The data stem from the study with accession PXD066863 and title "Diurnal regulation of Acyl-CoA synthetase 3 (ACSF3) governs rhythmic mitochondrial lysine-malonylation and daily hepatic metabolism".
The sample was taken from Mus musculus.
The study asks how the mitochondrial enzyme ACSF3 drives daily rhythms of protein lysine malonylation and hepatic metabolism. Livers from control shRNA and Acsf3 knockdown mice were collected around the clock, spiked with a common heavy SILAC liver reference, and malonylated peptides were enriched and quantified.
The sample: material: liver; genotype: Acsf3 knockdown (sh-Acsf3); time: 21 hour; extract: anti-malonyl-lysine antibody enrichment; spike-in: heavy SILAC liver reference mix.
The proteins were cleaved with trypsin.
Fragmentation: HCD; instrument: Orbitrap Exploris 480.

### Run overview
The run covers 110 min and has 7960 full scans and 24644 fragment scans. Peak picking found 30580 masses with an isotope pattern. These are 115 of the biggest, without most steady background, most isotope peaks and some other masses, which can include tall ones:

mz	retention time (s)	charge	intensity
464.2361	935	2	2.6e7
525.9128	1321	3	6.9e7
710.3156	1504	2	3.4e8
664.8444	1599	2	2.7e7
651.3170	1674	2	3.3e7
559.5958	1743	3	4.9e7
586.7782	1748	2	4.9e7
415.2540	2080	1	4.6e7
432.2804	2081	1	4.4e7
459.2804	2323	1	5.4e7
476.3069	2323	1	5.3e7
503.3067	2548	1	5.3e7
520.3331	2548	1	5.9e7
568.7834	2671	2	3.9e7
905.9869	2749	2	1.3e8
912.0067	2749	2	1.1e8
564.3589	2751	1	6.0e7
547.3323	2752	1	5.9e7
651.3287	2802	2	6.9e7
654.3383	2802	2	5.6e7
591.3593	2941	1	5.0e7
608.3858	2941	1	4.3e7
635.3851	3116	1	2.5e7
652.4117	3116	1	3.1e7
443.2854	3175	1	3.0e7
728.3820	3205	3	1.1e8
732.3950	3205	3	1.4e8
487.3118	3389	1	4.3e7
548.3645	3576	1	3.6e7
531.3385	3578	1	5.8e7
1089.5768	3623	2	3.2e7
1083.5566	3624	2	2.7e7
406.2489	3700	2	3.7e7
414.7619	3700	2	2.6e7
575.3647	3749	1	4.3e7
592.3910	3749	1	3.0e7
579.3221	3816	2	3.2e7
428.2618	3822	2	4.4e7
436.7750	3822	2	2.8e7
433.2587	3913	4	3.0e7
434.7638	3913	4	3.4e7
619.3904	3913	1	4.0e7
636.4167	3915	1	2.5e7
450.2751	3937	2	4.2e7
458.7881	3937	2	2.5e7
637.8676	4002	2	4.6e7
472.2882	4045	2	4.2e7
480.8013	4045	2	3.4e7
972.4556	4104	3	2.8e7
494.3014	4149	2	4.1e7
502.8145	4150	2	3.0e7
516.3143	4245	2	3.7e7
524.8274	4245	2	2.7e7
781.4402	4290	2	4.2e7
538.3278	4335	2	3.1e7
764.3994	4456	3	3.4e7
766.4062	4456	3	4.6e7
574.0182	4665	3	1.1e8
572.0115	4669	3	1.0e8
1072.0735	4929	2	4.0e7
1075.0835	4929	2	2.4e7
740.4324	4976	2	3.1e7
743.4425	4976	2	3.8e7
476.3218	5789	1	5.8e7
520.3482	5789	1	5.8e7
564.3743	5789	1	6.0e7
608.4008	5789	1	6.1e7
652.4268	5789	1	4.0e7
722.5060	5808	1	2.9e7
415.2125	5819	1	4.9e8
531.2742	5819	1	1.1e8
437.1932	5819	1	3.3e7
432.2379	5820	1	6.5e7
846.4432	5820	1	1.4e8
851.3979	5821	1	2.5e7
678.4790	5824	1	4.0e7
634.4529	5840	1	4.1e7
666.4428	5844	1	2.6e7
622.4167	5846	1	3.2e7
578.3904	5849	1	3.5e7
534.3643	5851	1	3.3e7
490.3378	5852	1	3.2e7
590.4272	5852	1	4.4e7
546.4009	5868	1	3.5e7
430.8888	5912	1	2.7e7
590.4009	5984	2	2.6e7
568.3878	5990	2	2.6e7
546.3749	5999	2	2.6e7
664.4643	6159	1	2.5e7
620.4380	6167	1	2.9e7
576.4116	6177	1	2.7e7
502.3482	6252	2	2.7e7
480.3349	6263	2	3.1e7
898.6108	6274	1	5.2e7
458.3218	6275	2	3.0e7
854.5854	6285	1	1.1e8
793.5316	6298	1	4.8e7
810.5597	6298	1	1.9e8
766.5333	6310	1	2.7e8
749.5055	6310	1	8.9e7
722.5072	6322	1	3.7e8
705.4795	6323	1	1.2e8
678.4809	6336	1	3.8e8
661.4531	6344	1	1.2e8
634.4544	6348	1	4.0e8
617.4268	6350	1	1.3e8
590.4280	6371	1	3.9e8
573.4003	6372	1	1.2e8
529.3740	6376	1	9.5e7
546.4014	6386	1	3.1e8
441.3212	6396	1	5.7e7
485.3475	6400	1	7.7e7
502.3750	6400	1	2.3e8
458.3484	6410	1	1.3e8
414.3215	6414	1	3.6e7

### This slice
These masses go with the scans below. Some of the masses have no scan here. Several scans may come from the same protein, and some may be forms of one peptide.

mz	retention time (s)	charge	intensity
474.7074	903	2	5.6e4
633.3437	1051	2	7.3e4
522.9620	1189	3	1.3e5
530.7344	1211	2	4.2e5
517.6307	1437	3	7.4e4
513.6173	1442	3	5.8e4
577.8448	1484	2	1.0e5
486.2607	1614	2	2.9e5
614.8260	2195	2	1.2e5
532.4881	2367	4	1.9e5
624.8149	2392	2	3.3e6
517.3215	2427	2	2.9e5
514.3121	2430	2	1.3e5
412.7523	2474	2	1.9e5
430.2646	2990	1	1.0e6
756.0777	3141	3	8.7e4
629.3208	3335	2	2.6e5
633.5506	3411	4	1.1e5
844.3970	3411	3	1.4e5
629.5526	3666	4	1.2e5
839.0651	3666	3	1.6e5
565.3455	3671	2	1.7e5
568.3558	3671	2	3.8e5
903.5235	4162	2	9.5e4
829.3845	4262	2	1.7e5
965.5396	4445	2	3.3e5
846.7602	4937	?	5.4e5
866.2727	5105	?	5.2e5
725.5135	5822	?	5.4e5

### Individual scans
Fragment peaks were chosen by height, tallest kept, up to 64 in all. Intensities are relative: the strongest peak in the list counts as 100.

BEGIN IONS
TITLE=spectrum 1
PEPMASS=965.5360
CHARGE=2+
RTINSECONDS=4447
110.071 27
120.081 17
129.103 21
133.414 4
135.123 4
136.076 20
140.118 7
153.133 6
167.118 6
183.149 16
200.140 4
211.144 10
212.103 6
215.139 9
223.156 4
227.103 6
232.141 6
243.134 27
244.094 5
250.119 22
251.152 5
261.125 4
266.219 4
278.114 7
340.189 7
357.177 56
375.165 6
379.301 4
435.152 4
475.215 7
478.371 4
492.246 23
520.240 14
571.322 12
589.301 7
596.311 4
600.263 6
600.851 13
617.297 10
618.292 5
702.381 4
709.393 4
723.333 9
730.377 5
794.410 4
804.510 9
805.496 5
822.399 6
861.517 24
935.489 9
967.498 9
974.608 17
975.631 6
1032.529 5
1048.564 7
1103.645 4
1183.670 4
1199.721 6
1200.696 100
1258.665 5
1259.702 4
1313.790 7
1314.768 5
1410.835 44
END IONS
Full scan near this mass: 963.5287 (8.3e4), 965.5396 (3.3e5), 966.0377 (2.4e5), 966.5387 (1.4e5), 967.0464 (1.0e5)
Fragment ions: y1 at 153.133, y2 at 266.219, y3 at 379.301, y4 at 478.371, y8 at 861.517, y9 at 974.608, y10 at 1103.645, y11 at 1200.696, y11++ at 600.851, y12 at 1313.790, y13 at 1410.835, b2 at 243.134, b3 at 357.177, b4 at 520.240, b5 at 617.297, b6 at 730.377, y1-H2O at 135.123, y11-NH3 at 1183.670, b5-NH3 at 600.263, a2 at 215.139, a4 at 492.246, a5 at 589.301, a6 at 702.381, PI-CO internal at 183.149, PI internal at 211.144, PN internal at 212.103, PE internal at 227.103, EN internal at 244.094, NY-CO internal at 250.119, YP internal at 261.125, NY internal at 278.114, IPE internal at 340.189, NYP internal at 375.165, imm(Y) at 136.076
Candidates, best first:
* LENYPIPELGPNDVLLK(+6.02)	0.99
Source protein: Sorbitol dehydrogenase (Sord, Q64442)

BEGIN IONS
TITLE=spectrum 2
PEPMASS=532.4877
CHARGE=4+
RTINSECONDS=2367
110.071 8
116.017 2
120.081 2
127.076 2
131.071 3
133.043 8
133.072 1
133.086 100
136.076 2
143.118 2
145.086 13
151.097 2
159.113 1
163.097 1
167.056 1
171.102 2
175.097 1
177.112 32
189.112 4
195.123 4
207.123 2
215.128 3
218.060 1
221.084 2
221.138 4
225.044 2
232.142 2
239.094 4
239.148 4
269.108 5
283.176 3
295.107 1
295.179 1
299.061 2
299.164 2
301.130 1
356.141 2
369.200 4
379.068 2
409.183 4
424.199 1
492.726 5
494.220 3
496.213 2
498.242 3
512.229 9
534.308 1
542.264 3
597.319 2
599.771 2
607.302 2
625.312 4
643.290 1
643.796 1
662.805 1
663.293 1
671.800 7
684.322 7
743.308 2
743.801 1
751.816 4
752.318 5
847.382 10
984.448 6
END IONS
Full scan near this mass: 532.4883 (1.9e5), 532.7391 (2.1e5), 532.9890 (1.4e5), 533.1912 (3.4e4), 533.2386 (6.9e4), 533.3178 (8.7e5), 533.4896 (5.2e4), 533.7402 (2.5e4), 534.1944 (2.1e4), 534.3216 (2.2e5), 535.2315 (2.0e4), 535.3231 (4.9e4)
Fragment ions: y2 at 232.142, y3 at 369.200, y4 at 498.242, y5 at 684.322, y6 at 847.382, y6++ at 424.199, y7 at 984.448, y7++ at 492.726, y8++ at 542.264, y9++ at 599.771, y10++ at 643.290, y11++ at 671.800, y12++ at 751.816, b2 at 269.108, b3 at 356.141, b5 at 512.229, b6 at 625.312, y11-H2O++ at 662.805, y11-NH3++ at 663.293, y12-NH3++ at 743.308, b5-H2O at 494.220, b6-H2O at 607.302, a6 at 597.319, imm(H) at 110.071, imm(C(cam)) at 133.043, imm(Y) at 136.076, y10++ isotope at 643.796, y12++ isotope at 752.318
Candidates, best first:
* MHSVGIC(+57.02)GSDVHYWEHGR	0.99
Source protein: Sorbitol dehydrogenase (Sord, Q64442)

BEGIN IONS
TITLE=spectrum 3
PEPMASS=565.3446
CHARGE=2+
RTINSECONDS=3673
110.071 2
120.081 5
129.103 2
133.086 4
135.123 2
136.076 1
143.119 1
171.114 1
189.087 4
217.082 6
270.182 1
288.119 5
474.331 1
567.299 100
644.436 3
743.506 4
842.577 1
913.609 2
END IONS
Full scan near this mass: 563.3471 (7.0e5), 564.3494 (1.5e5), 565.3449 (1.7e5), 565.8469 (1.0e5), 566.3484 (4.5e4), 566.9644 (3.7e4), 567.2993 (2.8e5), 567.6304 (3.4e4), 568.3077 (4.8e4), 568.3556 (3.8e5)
Fragment ions: y4 at 474.331, y6 at 644.436, y7 at 743.506, y8 at 842.577, y9 at 913.609, b2 at 217.082, b3 at 288.119, y1-H2O at 129.103, a2 at 189.087
Candidates, best first:
* SEAVVAVLLTK	0.99
Source protein: Fatty acid synthase (Fasn, P19096)

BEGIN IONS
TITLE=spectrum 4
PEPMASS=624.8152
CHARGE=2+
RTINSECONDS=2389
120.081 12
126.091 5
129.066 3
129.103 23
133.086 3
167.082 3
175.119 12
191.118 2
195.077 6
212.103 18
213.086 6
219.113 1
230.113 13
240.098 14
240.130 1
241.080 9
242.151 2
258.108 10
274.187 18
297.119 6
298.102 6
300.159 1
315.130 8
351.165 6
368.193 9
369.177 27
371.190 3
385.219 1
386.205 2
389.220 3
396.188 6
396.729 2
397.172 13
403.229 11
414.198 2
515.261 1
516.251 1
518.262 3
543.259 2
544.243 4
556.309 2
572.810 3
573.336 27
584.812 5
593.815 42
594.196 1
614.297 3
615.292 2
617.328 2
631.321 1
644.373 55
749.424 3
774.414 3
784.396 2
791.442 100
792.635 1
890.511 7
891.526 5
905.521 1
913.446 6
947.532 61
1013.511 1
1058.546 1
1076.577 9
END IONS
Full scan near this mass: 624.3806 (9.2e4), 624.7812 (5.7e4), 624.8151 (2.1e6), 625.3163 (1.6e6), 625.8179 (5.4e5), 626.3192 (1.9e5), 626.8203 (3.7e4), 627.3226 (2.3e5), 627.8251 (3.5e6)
Fragment ions: y1 at 175.119, y2 at 274.187, y3 at 403.229, y4 at 617.328, b2 at 258.108, b3 at 315.130, b4 at 414.198, y3-H2O at 385.219, y3-NH3 at 386.205, b2-H2O at 240.098, b2-NH3 at 241.080, b3-H2O at 297.119, b3-NH3 at 298.102, b4-H2O at 396.188, b4-NH3 at 397.172, b5-H2O at 543.259, b5-NH3 at 544.243, b6-H2O at 614.297, a2 at 230.113, imm(F) at 120.081
Candidates, best first:
* QEGVFAK(+86.00)EVR	0.99
Source protein: Fatty acid synthase (Fasn, P19096)

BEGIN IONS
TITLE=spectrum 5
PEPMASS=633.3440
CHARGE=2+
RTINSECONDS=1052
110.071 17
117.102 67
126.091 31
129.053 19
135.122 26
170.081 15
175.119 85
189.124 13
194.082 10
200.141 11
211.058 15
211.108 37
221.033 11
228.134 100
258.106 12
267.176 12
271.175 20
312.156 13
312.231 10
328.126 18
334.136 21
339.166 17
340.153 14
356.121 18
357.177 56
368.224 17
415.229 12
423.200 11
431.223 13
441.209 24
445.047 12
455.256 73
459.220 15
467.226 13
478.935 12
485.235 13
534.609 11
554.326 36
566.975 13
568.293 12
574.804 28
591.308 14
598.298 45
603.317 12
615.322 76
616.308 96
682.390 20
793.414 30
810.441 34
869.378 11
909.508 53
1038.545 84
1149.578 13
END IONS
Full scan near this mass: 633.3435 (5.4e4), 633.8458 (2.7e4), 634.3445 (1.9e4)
Fragment ions: y2 at 267.176, y3 at 368.224, y4 at 455.256, y5 at 554.326, y7 at 810.441, y8 at 909.508, y9 at 1038.545, b2 at 228.134, b3 at 357.177, y1-H2O at 135.122, y10-NH3 at 1149.578, y10-H2O++ at 574.804, b2-NH3 at 211.108, b3-H2O at 339.166, b3-NH3 at 340.153, b7-H2O at 793.414, a2 at 200.141, QE internal at 258.106, QEVQ internal at 485.235
Candidates, best first:
* VQEVQQVSTNK(+6.02)	0.99
Source protein: Fatty acid synthase (Fasn, P19096)

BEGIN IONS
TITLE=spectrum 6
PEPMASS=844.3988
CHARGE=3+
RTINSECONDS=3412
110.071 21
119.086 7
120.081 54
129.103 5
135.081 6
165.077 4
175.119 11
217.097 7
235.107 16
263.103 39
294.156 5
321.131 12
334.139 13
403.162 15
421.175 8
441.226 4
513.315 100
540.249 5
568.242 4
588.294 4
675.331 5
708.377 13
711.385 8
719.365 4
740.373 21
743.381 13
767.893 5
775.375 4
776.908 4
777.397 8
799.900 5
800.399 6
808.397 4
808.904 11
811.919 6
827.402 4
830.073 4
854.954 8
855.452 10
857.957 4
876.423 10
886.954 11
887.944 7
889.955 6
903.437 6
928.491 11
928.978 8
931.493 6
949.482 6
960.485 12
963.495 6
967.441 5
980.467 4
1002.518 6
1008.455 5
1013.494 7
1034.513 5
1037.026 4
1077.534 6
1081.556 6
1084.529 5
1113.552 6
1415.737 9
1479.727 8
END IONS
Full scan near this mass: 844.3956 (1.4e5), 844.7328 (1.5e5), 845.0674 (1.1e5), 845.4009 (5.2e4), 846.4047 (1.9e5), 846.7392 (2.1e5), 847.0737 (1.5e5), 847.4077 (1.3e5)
Fragment ions: y1 at 175.119, y4 at 513.315, y6 at 775.375, y7 at 876.423, y8 at 1013.494, y9 at 1084.529, b2 at 263.103, b3 at 334.139, b4 at 421.175, b5 at 568.242, b9 at 1008.455, y8-CH4SO at 949.482, b4-H2O at 403.162, a2 at 235.107, a5 at 540.249, a9 at 980.467, GVH internal at 294.156, FGVH internal at 441.226, imm(H) at 110.071, imm(F) at 120.081
Candidates, best first:
* FDASFFGVHPK(+86.00)QAHTM(+15.99)DPQLR	0.99
Source protein: Fatty acid synthase (Fasn, P19096)

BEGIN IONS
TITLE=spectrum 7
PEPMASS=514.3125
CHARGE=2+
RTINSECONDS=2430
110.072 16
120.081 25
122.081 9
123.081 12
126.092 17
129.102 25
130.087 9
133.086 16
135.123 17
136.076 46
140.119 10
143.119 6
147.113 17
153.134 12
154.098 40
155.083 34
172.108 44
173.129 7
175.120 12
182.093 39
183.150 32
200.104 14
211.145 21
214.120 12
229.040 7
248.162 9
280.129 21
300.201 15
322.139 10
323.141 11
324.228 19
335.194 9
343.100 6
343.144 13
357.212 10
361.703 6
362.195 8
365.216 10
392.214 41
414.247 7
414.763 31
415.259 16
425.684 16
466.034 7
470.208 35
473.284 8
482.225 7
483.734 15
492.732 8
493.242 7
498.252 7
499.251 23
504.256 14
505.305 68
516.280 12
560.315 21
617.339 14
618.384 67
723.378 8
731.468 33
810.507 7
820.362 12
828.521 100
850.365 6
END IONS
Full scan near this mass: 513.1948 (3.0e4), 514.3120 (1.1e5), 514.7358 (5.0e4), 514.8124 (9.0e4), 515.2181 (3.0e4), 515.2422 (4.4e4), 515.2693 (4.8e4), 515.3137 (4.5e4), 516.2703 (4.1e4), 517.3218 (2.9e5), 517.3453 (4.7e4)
Fragment ions: y1 at 147.113, y2 at 248.162, y3 at 335.194, y4 at 392.214, y5 at 505.305, y6 at 618.384, y7 at 731.468, y8 at 828.521, y8++ at 414.763, b2 at 200.104, y1-H2O at 129.102, y1-NH3 at 130.087, y8-H2O at 810.507, b2-H2O at 182.093, b3-NH3 at 280.129, a2 at 172.108, PL-CO internal at 183.150, PL internal at 211.145, PLL internal at 324.228
Candidates, best first:
* QAPLLIGSTK	0.99
Source protein: Fatty acid synthase (Fasn, P19096)

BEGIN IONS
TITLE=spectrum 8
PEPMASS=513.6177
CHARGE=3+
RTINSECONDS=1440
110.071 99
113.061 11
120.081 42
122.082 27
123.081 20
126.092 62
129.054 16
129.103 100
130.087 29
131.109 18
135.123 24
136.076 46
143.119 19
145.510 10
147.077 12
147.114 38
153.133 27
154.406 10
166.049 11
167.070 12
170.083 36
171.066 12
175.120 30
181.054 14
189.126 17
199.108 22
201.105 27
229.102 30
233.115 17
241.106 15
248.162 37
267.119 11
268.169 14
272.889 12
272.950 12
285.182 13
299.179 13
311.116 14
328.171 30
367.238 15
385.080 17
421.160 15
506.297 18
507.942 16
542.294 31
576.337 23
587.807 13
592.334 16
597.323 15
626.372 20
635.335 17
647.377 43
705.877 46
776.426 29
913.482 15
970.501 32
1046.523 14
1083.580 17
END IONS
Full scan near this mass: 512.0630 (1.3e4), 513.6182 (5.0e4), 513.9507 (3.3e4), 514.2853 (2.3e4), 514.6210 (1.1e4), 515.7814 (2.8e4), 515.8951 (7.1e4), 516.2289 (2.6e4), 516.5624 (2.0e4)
Fragment ions: y1 at 147.114, y2 at 248.162, y6 at 576.337, y7 at 647.377, y8 at 776.426, y9 at 913.482, y10 at 970.501, y11 at 1083.580, y11++ at 542.294, y14++ at 705.877, b5++ at 285.182, b6 at 626.372, y1-H2O at 129.103, y1-NH3 at 130.087, b12-H2O++ at 587.807, precursor-NH3+++ at 507.942, PMV internal at 328.171, PMVLGH internal at 635.335, imm(H) at 110.071
Candidates, best first:
* KPMVLGHEAAGTVTK	0.99
Source protein: Sorbitol dehydrogenase (Sord, Q64442)

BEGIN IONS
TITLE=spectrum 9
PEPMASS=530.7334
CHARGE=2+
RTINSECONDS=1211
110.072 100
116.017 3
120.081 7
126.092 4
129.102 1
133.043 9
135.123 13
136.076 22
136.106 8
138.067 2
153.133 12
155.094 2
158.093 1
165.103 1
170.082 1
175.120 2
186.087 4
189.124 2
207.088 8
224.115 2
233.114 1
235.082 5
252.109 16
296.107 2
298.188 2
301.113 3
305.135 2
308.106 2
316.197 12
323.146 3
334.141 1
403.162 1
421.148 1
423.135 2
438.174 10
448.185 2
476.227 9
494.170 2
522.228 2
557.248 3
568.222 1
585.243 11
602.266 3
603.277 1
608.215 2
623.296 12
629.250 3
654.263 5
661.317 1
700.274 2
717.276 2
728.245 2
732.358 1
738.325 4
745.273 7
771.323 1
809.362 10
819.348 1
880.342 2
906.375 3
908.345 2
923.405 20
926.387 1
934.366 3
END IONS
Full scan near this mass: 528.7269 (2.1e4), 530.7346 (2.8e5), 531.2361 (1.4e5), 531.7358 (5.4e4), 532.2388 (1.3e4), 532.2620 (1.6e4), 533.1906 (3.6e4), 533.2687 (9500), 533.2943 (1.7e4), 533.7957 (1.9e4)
Fragment ions: y1 at 153.133, y2 at 316.197, y3 at 476.227, y4 at 623.296, y5 at 738.325, y6 at 809.362, y7 at 923.405, b2 at 252.109, b3 at 323.146, b4 at 438.174, b5 at 585.243, b6 at 745.273, b7 at 908.345, y1-H2O at 135.123, y1-NH3 at 136.106, y2-H2O at 298.188, y7-NH3 at 906.375, b2-NH3 at 235.082, b3-H2O at 305.135, b4-NH3 at 421.148, b5-NH3 at 568.222, b6-NH3 at 728.245, a2 at 224.115, a5 at 557.248, a6 at 717.276, a7 at 880.342, precursor-NH3++ at 522.228, NA-CO internal at 158.093, NA internal at 186.087, NAD internal at 301.113, FC(+57.02) internal at 308.106, ADF internal at 334.141, DFC(+57.02) internal at 423.135, NADF internal at 448.185, ADFC(+57.02) internal at 494.170, imm(H) at 110.072, imm(F) at 120.081, imm(C(cam)) at 133.043, imm(Y) at 136.076
Candidates, best first:
* HNADFC(+57.02)YK(+6.02)	0.99
Source protein: Sorbitol dehydrogenase (Sord, Q64442)

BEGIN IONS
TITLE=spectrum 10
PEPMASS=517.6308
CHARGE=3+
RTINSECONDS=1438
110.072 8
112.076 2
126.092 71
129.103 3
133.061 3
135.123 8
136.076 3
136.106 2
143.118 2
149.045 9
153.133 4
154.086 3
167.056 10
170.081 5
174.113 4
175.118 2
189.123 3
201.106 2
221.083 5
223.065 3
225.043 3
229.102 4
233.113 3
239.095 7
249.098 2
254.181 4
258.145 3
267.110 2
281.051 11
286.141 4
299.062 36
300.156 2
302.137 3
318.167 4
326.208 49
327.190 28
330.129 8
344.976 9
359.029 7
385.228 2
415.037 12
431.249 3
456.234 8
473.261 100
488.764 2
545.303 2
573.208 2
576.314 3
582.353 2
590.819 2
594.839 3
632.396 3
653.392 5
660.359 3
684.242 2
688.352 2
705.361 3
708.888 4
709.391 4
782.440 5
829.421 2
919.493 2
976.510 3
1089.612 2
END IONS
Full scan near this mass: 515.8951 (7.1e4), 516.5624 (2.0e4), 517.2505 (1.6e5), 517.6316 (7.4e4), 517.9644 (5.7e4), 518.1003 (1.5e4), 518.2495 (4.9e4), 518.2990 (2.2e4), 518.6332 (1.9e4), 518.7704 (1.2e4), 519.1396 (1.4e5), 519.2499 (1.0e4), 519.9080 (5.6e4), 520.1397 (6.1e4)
Fragment ions: y1 at 153.133, y2 at 254.181, y6 at 582.353, y7 at 653.392, y8 at 782.440, y9 at 919.493, y10 at 976.510, y10++ at 488.764, y11 at 1089.612, y11++ at 545.303, y12++ at 594.839, y13++ at 660.359, y14++ at 708.888, b6 at 632.396, b7++ at 385.228, y1-H2O at 135.123, y1-NH3 at 136.106, b12-H2O++ at 590.819, imm(H) at 110.072, y14++ isotope at 709.391
Candidates, best first:
* K(+6.02)PMVLGHEAAGTVTK(+6.02)	0.90
Source protein: Sorbitol dehydrogenase (Sord, Q64442)

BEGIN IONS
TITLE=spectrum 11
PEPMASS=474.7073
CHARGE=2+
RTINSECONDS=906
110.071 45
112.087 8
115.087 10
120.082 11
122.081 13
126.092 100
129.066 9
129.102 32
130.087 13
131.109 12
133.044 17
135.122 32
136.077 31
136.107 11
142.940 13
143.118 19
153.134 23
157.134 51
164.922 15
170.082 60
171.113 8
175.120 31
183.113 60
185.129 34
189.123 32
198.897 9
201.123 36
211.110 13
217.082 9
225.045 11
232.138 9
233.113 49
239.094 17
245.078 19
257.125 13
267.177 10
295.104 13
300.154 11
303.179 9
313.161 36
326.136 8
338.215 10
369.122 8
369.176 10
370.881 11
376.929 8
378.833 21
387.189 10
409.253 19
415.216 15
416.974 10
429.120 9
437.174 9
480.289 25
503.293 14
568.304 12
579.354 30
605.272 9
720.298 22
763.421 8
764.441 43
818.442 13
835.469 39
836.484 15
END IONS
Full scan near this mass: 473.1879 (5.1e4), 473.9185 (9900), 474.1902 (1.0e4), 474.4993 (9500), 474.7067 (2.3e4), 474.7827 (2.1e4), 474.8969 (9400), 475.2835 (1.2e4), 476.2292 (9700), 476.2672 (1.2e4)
Fragment ions: y1 at 153.134, y2 at 313.161, y4 at 605.272, y5 at 720.298, y1-H2O at 135.122, y1-NH3 at 136.107, b2-H2O at 211.110, b3-H2O at 326.136, a2 at 201.123, imm(C(cam)) at 133.044, imm(Y) at 136.077
Candidates, best first:
* EVDEYC(+57.02)K(+6.02)	0.75
* other	0.25
Source protein: Sorbitol dehydrogenase (Sord, Q64442), if the peptide is right

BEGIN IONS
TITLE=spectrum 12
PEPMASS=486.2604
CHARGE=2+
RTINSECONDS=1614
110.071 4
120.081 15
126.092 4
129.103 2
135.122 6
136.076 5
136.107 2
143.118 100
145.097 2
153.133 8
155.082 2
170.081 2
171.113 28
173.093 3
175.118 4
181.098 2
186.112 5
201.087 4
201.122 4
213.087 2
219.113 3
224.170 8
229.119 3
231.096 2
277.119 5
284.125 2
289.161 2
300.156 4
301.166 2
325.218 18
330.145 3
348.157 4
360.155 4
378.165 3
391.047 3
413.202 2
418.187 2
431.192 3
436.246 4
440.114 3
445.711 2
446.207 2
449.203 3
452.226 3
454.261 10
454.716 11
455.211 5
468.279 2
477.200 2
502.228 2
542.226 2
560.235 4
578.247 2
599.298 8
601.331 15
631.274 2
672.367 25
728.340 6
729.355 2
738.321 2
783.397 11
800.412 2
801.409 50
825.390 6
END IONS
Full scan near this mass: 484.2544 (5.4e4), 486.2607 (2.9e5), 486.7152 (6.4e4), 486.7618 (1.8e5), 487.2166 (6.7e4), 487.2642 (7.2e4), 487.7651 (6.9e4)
Fragment ions: y1 at 153.133, y2 at 224.170, y3 at 325.218, y4 at 454.261, y5 at 601.331, y5++ at 301.166, y6 at 672.367, y7 at 801.409, b2 at 171.113, b3 at 300.156, y1-H2O at 135.122, y1-NH3 at 136.107, y4-H2O at 436.246, y7-H2O at 783.397, a2 at 143.118, TA-CO internal at 145.097, TA-H2O internal at 155.082, TA internal at 173.093, EA internal at 201.087, VE-CO internal at 201.122, ET-H2O internal at 213.087, AF internal at 219.113, VE internal at 229.119, ET internal at 231.096, FE internal at 277.119, EAF-H2O internal at 330.145, EAF internal at 348.157, FET-H2O internal at 360.155, FET internal at 378.165, AFET internal at 449.203, EAFE internal at 477.200, imm(F) at 120.081
Candidates, best first:
* AVEAFETAK(+6.02)	0.99
Source protein: Sorbitol dehydrogenase (Sord, Q64442)

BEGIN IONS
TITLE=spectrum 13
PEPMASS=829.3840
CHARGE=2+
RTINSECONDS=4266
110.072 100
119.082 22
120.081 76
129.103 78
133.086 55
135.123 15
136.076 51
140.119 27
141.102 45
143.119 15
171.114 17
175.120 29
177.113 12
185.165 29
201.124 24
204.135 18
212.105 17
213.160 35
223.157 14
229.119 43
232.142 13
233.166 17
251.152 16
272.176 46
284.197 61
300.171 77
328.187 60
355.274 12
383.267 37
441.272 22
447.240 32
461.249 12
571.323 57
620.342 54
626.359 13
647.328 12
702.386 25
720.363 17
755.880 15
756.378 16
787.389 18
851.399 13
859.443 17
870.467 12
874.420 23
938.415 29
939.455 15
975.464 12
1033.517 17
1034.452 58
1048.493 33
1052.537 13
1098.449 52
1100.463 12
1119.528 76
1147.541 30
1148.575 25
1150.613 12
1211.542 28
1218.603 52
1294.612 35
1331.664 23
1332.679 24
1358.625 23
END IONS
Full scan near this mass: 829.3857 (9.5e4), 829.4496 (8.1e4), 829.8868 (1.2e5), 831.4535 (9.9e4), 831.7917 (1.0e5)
Fragment ions: y1 at 175.120, y5 at 647.328, y7 at 851.399, y8 at 938.415, y9 at 1098.449, y10 at 1211.542, y11 at 1358.625, b2 at 300.171, b3 at 447.240, b5 at 720.363, y7-CH4SO at 787.389, y8-CH4SO at 874.420, y9-CH4SO at 1034.452, y10-CH4SO at 1147.541, y11-CH4SO at 1294.612, a2 at 272.176, imm(F) at 120.081
Candidates, best first:
* LWFIC(+57.02)SGM(+15.99)GTQWR	0.99
Source protein: Fatty acid synthase (Fasn, P19096)

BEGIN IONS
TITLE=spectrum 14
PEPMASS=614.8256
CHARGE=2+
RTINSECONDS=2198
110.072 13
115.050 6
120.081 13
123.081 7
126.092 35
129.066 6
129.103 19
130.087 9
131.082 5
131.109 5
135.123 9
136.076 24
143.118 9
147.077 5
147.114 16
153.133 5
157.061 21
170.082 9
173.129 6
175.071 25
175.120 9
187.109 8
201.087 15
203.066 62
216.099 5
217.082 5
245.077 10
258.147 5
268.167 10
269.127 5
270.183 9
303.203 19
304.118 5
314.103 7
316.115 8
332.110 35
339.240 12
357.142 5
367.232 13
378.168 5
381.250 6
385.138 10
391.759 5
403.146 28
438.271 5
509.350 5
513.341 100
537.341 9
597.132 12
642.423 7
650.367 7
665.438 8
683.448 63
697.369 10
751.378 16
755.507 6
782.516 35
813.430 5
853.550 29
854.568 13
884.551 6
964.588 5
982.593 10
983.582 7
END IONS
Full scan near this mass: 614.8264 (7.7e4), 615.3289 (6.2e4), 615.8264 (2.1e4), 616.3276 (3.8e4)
Fragment ions: y1 at 147.114, y3 at 303.203, y5 at 513.341, b2 at 203.066, b3 at 332.110, b4 at 403.146, y1-H2O at 129.103, y1-NH3 at 130.087, b3-H2O at 314.103, b4-H2O at 385.138, a2 at 175.071, a3 at 304.118, PLG internal at 268.167, LGV internal at 270.183, DEA internal at 316.115, PLGV internal at 367.232
Candidates, best first:
* SDEAVK(+86.00)PLGVK	0.99
Source protein: Fatty acid synthase (Fasn, P19096)

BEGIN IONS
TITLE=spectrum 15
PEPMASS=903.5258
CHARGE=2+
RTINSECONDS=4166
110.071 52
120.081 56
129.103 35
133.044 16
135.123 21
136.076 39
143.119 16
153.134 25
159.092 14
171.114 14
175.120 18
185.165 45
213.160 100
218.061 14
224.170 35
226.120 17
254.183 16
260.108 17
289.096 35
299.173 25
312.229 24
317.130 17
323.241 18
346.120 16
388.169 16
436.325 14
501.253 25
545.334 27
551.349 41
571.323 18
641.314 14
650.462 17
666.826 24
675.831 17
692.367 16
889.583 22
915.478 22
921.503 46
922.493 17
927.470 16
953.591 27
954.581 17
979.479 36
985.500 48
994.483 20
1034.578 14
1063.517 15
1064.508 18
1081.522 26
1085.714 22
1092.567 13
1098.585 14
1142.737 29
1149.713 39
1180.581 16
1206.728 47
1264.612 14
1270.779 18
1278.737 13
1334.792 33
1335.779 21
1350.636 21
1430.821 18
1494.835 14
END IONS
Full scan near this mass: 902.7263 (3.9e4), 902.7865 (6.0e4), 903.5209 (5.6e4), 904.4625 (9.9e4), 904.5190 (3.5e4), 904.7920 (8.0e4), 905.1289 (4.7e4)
Fragment ions: y1 at 153.134, y2 at 224.170, y3 at 323.241, y4 at 436.325, y6 at 650.462, y9 at 953.591, y11 at 1149.713, y12 at 1206.728, y14 at 1334.792, y15 at 1494.835, b2 at 213.160, b3 at 312.229, y1-H2O at 135.123, y9-CH4SO at 889.583, y11-CH4SO at 1085.714, y12-CH4SO at 1142.737, y15-CH4SO at 1430.821, a2 at 185.165, AGP internal at 226.120, VC(+57.02)G internal at 317.130, C(+57.02)GAG internal at 346.120, VC(+57.02)GA internal at 388.169, imm(C(cam)) at 133.044
Candidates, best first:
* VLVC(+57.02)GAGPVGM(+15.99)VTLLVAK(+6.02)	0.90
Source protein: Sorbitol dehydrogenase (Sord, Q64442)

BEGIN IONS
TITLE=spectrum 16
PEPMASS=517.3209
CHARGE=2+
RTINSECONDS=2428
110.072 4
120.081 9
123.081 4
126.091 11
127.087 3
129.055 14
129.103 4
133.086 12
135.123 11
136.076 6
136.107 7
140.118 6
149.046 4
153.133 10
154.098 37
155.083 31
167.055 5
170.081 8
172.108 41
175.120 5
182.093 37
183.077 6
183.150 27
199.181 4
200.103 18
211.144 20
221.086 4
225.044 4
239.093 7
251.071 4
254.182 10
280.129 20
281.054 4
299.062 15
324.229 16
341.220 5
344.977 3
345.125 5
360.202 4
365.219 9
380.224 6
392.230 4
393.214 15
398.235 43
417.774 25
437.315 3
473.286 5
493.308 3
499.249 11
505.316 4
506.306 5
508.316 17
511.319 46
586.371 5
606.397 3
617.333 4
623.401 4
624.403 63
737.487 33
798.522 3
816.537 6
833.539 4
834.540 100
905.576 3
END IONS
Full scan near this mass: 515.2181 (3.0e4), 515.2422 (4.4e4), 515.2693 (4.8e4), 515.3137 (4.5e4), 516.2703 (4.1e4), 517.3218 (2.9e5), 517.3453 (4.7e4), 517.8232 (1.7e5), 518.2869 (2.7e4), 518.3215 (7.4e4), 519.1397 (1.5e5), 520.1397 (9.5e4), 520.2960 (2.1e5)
Compared with scan 7, the neutral mass is about 6.02 Da heavier. Shared peaks include that scan's b2. Shifted by that mass: scan 7's y1 to 153.133, y2 to 254.182, y4 to 398.235, y5 to 511.319, y6 to 624.403.
Fragment ions: y1 at 153.133, y2 at 254.182, y4 at 398.235, y5 at 511.319, y6 at 624.403, y7 at 737.487, y8 at 834.540, y8++ at 417.774, y9 at 905.576, b2 at 200.103, y1-H2O at 135.123, y1-NH3 at 136.107, y4-H2O at 380.224, y5-H2O at 493.308, y6-H2O at 606.397, y8-H2O at 816.537, b2-H2O at 182.093, b2-NH3 at 183.077, b3-NH3 at 280.129, b4-H2O at 392.230, b4-NH3 at 393.214, b5-H2O at 505.316, a2 at 172.108, precursor-H2O++ at 508.316, PL-CO internal at 183.150, PL internal at 211.144, PLL internal at 324.229, PLLI internal at 437.315
Candidates, best first:
* QAPLLIGSTK(+6.02)	0.99
Source protein: Fatty acid synthase (Fasn, P19096)

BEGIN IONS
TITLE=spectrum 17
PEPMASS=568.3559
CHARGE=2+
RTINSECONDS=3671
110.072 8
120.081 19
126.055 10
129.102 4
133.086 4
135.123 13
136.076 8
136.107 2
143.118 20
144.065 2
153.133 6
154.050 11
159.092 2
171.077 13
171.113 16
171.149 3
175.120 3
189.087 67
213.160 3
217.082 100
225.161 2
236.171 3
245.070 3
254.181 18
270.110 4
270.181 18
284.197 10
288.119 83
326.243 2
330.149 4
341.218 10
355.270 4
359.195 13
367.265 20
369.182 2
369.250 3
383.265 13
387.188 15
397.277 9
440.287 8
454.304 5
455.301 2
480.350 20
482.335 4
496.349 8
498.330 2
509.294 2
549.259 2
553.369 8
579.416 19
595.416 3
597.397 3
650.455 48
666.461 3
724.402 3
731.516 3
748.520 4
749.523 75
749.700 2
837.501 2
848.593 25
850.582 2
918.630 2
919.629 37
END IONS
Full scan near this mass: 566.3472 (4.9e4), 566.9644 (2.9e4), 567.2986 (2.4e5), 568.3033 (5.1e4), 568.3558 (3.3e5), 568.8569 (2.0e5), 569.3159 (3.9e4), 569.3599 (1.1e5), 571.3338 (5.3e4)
Compared with scan 3, the neutral mass is about 6.02 Da heavier. The peaks in common include that scan's b2 and b3. Moved by the same mass: scan 3's y4 to 480.350, y6 to 650.455, y7 to 749.523, y8 to 848.593, y9 to 919.629.
Fragment ions: y1 at 153.133, y2 at 254.181, y3 at 367.265, y4 at 480.350, y5 at 579.416, y6 at 650.455, y7 at 749.523, y8 at 848.593, y9 at 919.629, b2 at 217.082, b3 at 288.119, b4 at 387.188, y1-H2O at 135.123, y1-NH3 at 136.107, y2-H2O at 236.171, y7-H2O at 731.516, b3-H2O at 270.110, a2 at 189.087, a4 at 359.195, AV-CO internal at 143.118, AV internal at 171.113, VL internal at 213.160, AVV internal at 270.181, AVL internal at 284.197, VLL internal at 326.243, AVVA internal at 341.218, VVAV internal at 369.250, VAVL internal at 383.265
Candidates, best first:
* SEAVVAVLLTK(+6.02)	0.99
Source protein: Fatty acid synthase (Fasn, P19096)

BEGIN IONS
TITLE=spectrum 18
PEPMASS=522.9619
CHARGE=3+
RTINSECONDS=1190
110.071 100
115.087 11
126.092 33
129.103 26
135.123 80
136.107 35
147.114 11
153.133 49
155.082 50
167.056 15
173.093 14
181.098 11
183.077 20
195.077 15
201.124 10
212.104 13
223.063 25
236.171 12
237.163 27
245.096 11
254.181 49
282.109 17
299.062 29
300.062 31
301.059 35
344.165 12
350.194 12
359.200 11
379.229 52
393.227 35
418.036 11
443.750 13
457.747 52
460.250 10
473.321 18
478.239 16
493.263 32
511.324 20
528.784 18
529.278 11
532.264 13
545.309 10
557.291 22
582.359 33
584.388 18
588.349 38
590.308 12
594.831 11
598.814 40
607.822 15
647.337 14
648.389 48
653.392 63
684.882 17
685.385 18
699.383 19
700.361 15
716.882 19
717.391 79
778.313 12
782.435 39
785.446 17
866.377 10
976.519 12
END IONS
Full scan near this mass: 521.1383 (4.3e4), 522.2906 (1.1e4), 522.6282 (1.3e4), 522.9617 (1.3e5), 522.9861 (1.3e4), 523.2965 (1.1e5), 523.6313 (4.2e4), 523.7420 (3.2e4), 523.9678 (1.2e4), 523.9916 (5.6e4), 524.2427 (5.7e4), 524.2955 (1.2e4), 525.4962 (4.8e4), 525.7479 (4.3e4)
Against scan 10, this peptide measures about 15.99 Da heavier. The peaks in common include that scan's y1, y2, y6, y7, y8, y10, y11++ and y12++. Shifted by that mass, divided by the ion's charge: scan 10's b6 to 648.389, b7++ to 393.227, y14++ to 716.882.
Fragment ions: y1 at 153.133, y2 at 254.181, y5 at 511.324, y6 at 582.359, y7 at 653.392, y8 at 782.435, y9++ at 460.250, y10 at 976.519, y11++ at 545.309, y12++ at 594.831, y14++ at 716.882, b6 at 648.389, b7 at 785.446, b7++ at 393.227, b8++ at 457.747, b9++ at 493.263, b10++ at 528.784, b11++ at 557.291, b12++ at 607.822, y1-H2O at 135.123, y1-NH3 at 136.107, y2-H2O at 236.171, y14-CH4SO++ at 684.882, b6-CH4SO at 584.388, b12-H2O++ at 598.814, TV internal at 201.124, PM(+15.99) internal at 245.096, PM(+15.99)V internal at 344.165, imm(H) at 110.071, y14-CH4SO++ isotope at 685.385
Candidates, best first:
* K(+6.02)PM(+15.99)VLGHEAAGTVTK(+6.02)	0.99
Source protein: Sorbitol dehydrogenase (Sord, Q64442)

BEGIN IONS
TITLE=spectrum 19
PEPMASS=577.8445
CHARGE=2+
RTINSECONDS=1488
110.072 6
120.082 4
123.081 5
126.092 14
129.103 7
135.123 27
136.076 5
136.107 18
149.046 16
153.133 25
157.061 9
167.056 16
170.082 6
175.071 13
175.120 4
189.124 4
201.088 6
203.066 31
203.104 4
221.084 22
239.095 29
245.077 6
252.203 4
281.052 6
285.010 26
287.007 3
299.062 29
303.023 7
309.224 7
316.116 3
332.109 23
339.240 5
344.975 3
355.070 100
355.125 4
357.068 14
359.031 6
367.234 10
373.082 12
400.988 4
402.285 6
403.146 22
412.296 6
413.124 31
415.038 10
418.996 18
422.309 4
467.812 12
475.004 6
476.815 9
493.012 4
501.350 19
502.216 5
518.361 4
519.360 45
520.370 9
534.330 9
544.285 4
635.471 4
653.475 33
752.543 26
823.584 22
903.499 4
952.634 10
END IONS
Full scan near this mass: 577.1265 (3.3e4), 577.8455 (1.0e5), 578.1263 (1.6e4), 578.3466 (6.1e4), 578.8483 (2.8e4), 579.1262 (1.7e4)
Compared with scan 14, the neutral mass is about 73.96 Da lighter. Shared peaks include that scan's b2, b3 and b4.
Fragment ions: y1 at 153.133, y2 at 252.203, y3 at 309.224, y4 at 422.309, y5 at 519.360, y6 at 653.475, y7 at 752.543, y8 at 823.584, y8++ at 412.296, y9 at 952.634, y9++ at 476.815, y10++ at 534.330, b2 at 203.066, b3 at 332.109, b4 at 403.146, b5 at 502.216, b9 at 903.499, y1-H2O at 135.123, y1-NH3 at 136.107, y9-H2O++ at 467.812, a2 at 175.071, DEA internal at 316.116, PLGV internal at 367.234, AVK(+6.02)P internal at 402.285
Candidates, best first:
* SDEAVK(+6.02)PLGVK(+6.02)	0.99
Source protein: Fatty acid synthase (Fasn, P19096)

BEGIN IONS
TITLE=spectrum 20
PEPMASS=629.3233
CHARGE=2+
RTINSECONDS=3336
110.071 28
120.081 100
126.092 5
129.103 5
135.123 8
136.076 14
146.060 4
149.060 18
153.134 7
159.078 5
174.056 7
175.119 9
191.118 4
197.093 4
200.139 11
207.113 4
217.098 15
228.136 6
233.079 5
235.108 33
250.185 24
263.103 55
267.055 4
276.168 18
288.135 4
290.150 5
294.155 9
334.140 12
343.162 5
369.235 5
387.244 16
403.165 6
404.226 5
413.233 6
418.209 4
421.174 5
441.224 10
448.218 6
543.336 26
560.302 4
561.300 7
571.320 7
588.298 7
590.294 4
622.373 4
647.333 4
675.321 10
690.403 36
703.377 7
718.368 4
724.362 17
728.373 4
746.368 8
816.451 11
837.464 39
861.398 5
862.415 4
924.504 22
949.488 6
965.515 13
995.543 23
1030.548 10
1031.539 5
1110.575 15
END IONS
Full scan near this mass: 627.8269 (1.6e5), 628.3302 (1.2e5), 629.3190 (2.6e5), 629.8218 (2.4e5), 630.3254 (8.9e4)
Relative to scan 6, the neutral mass is about 1273.54 Da lighter. Shared peaks include that scan's b2, b3 and b4.
Fragment ions: y1 at 153.134, y2 at 250.185, y3 at 387.244, y5 at 543.336, y6 at 690.403, y7 at 837.464, y8 at 924.504, y9 at 995.543, y10 at 1110.575, b2 at 263.103, b3 at 334.140, b4 at 421.174, y1-H2O at 135.123, y3-H2O at 369.235, b4-H2O at 403.165, a2 at 235.108, AS internal at 159.078, GVH internal at 294.155, FGVH internal at 441.224, imm(H) at 110.071, imm(F) at 120.081
Candidates, best first:
* FDASFFGVHPK(+6.02)	0.99
Source protein: Fatty acid synthase (Fasn, P19096)

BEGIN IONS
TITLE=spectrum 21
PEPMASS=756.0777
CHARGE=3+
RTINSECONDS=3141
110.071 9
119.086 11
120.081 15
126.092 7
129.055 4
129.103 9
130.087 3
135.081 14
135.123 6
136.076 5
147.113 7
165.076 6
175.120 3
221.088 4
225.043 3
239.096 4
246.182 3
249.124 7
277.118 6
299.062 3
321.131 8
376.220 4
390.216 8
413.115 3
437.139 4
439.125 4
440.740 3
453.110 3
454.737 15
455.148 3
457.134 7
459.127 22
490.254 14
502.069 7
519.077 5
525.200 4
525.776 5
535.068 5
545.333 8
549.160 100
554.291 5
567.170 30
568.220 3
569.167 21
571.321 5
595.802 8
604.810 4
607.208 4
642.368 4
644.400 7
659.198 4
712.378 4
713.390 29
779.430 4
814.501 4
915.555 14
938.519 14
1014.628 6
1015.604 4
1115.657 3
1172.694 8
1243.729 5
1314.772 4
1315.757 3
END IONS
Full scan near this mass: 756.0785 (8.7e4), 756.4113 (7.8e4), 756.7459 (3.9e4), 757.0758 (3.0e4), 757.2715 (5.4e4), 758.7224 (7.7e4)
Fragment ions: y1 at 147.113, y2 at 246.182, y5 at 545.333, y6 at 644.400, b6 at 642.368, b7 at 779.430, b7++ at 390.216, b8++ at 454.737, b9++ at 490.254, b10++ at 525.776, b11++ at 554.291, b12++ at 604.810, y1-H2O at 129.103, y1-NH3 at 130.087, y10-H2O++ at 571.321, y18-H2O++ at 938.519, b12-H2O++ at 595.802, imm(H) at 110.071
Candidates, best first:
* KPM(+15.99)VLGHEAAGTVTK(+86.00)VGELVK	0.98
Source protein: Sorbitol dehydrogenase (Sord, Q64442)

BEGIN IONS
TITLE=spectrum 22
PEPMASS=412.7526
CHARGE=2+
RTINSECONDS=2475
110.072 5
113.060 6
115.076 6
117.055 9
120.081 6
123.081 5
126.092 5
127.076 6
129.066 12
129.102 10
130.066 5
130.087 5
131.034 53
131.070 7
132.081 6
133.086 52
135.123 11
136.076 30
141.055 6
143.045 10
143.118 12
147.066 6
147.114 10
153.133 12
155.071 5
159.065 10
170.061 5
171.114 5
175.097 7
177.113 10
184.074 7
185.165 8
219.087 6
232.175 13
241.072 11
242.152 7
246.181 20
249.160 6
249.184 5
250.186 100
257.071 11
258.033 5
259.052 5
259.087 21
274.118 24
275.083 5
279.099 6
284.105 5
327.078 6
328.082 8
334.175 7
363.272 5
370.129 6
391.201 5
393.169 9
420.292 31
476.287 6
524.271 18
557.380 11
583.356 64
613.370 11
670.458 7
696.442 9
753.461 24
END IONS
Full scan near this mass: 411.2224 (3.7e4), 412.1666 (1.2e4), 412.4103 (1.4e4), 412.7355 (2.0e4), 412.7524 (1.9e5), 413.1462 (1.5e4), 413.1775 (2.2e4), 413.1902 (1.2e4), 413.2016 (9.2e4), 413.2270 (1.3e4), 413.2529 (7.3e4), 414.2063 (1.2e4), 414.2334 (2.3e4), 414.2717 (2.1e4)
Fragment ions: y1 at 153.133, y2 at 250.186, y3 at 363.272, y4 at 420.292, y5 at 583.356, y6 at 696.442, y7 at 753.461, b2 at 129.066, b3 at 242.152, y1-H2O at 135.123, y2-H2O at 232.175, GLY internal at 334.175, GLYG internal at 391.201, imm(Y) at 136.076
Candidates, best first:
* AGLYGLPK(+6.02)	0.99
Source protein: Fatty acid synthase (Fasn, P19096)

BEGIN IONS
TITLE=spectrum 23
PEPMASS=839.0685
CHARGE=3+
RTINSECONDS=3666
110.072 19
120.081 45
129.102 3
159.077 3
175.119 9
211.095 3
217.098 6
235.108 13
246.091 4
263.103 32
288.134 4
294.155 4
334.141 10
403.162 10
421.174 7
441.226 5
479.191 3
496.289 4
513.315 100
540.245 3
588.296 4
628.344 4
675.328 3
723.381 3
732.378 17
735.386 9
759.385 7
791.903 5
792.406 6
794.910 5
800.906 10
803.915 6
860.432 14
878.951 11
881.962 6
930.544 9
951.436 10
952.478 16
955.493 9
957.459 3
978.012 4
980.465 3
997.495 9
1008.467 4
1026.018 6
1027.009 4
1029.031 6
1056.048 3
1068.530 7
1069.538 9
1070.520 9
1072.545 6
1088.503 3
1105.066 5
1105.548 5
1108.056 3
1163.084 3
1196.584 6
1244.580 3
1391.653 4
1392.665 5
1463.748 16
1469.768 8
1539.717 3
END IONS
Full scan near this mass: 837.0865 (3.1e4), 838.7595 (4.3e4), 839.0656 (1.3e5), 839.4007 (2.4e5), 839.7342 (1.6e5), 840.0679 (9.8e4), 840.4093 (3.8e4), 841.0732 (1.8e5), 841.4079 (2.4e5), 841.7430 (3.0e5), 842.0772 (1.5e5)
Against scan 6, this peptide measures about 15.99 Da lighter. Recurring here: scan 6's b2, b3, b4, b9, y1 and y4. Moved by the same mass: scan 6's y6 to 759.385, y7 to 860.432, y8 to 997.495, y9 to 1068.530.
Fragment ions: y1 at 175.119, y4 at 513.315, y5 at 628.344, y6 at 759.385, y7 at 860.432, y8 at 997.495, y9 at 1068.530, y10 at 1196.584, b2 at 263.103, b3 at 334.141, b4 at 421.174, b9 at 1008.467, y4-NH3 at 496.289, y8-NH3 at 980.465, y11-H2O at 1392.665, b4-H2O at 403.162, a2 at 235.108, AS internal at 159.077, GVH internal at 294.155, FGVH internal at 441.226, imm(H) at 110.072, imm(F) at 120.081, y9 isotope at 1069.538
Candidates, best first:
* FDASFFGVHPK(+86.00)QAHTMDPQLR	0.99
Source protein: Fatty acid synthase (Fasn, P19096)

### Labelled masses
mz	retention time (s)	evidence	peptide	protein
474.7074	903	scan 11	EVDEYC(+57.02)K(+6.02) (uncertain)	Sord, if the peptide is right
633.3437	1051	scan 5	VQEVQQVSTNK(+6.02)	Fasn
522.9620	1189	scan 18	K(+6.02)PM(+15.99)VLGHEAAGTVTK(+6.02)	Sord
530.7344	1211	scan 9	HNADFC(+57.02)YK(+6.02)	Sord
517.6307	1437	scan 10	K(+6.02)PMVLGHEAAGTVTK(+6.02)	Sord
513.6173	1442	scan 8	KPMVLGHEAAGTVTK	Sord
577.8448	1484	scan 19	SDEAVK(+6.02)PLGVK(+6.02)	Fasn
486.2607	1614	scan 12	AVEAFETAK(+6.02)	Sord
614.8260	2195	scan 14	SDEAVK(+86.00)PLGVK	Fasn
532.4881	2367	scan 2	MHSVGIC(+57.02)GSDVHYWEHGR	Sord
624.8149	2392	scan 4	QEGVFAK(+86.00)EVR	Fasn
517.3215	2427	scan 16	QAPLLIGSTK(+6.02)	Fasn
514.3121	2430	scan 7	QAPLLIGSTK	Fasn
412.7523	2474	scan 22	AGLYGLPK(+6.02)	Fasn
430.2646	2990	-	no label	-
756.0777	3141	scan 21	KPM(+15.99)VLGHEAAGTVTK(+86.00)VGELVK	Sord
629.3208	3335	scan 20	FDASFFGVHPK(+6.02)	Fasn
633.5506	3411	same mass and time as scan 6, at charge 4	FDASFFGVHPK(+86.00)QAHTM(+15.99)DPQLR	Fasn
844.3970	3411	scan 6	FDASFFGVHPK(+86.00)QAHTM(+15.99)DPQLR	Fasn
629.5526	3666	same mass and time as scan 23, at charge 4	FDASFFGVHPK(+86.00)QAHTMDPQLR	Fasn
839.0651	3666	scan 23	FDASFFGVHPK(+86.00)QAHTMDPQLR	Fasn
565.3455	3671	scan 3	SEAVVAVLLTK	Fasn
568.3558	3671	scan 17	SEAVVAVLLTK(+6.02)	Fasn
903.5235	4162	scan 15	VLVC(+57.02)GAGPVGM(+15.99)VTLLVAK(+6.02)	Sord
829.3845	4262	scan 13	LWFIC(+57.02)SGM(+15.99)GTQWR	Fasn
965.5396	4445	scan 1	LENYPIPELGPNDVLLK(+6.02)	Sord
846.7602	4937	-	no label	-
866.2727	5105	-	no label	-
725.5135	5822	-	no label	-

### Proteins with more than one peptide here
- Scans 1, 2, 8, 9, 10, 12, 15, 18 and 21: 7 peptides of Sorbitol dehydrogenase (Sord, Q64442). These scans cover residues 22-56, 64-84, 135-142, 176-193 and 331-339 of its 357 residues. Scan 11 may belong here too.
- Scans 3, 4, 5, 6, 7, 13, 14, 16, 17, 19, 20, 22 and 23: 9 peptides of Fatty acid synthase (Fasn, P19096). These scans cover residues 42-49, 60-80, 225-235, 317-326, 479-489, 492-504, 523-533 and 667-676 of its 2504 residues.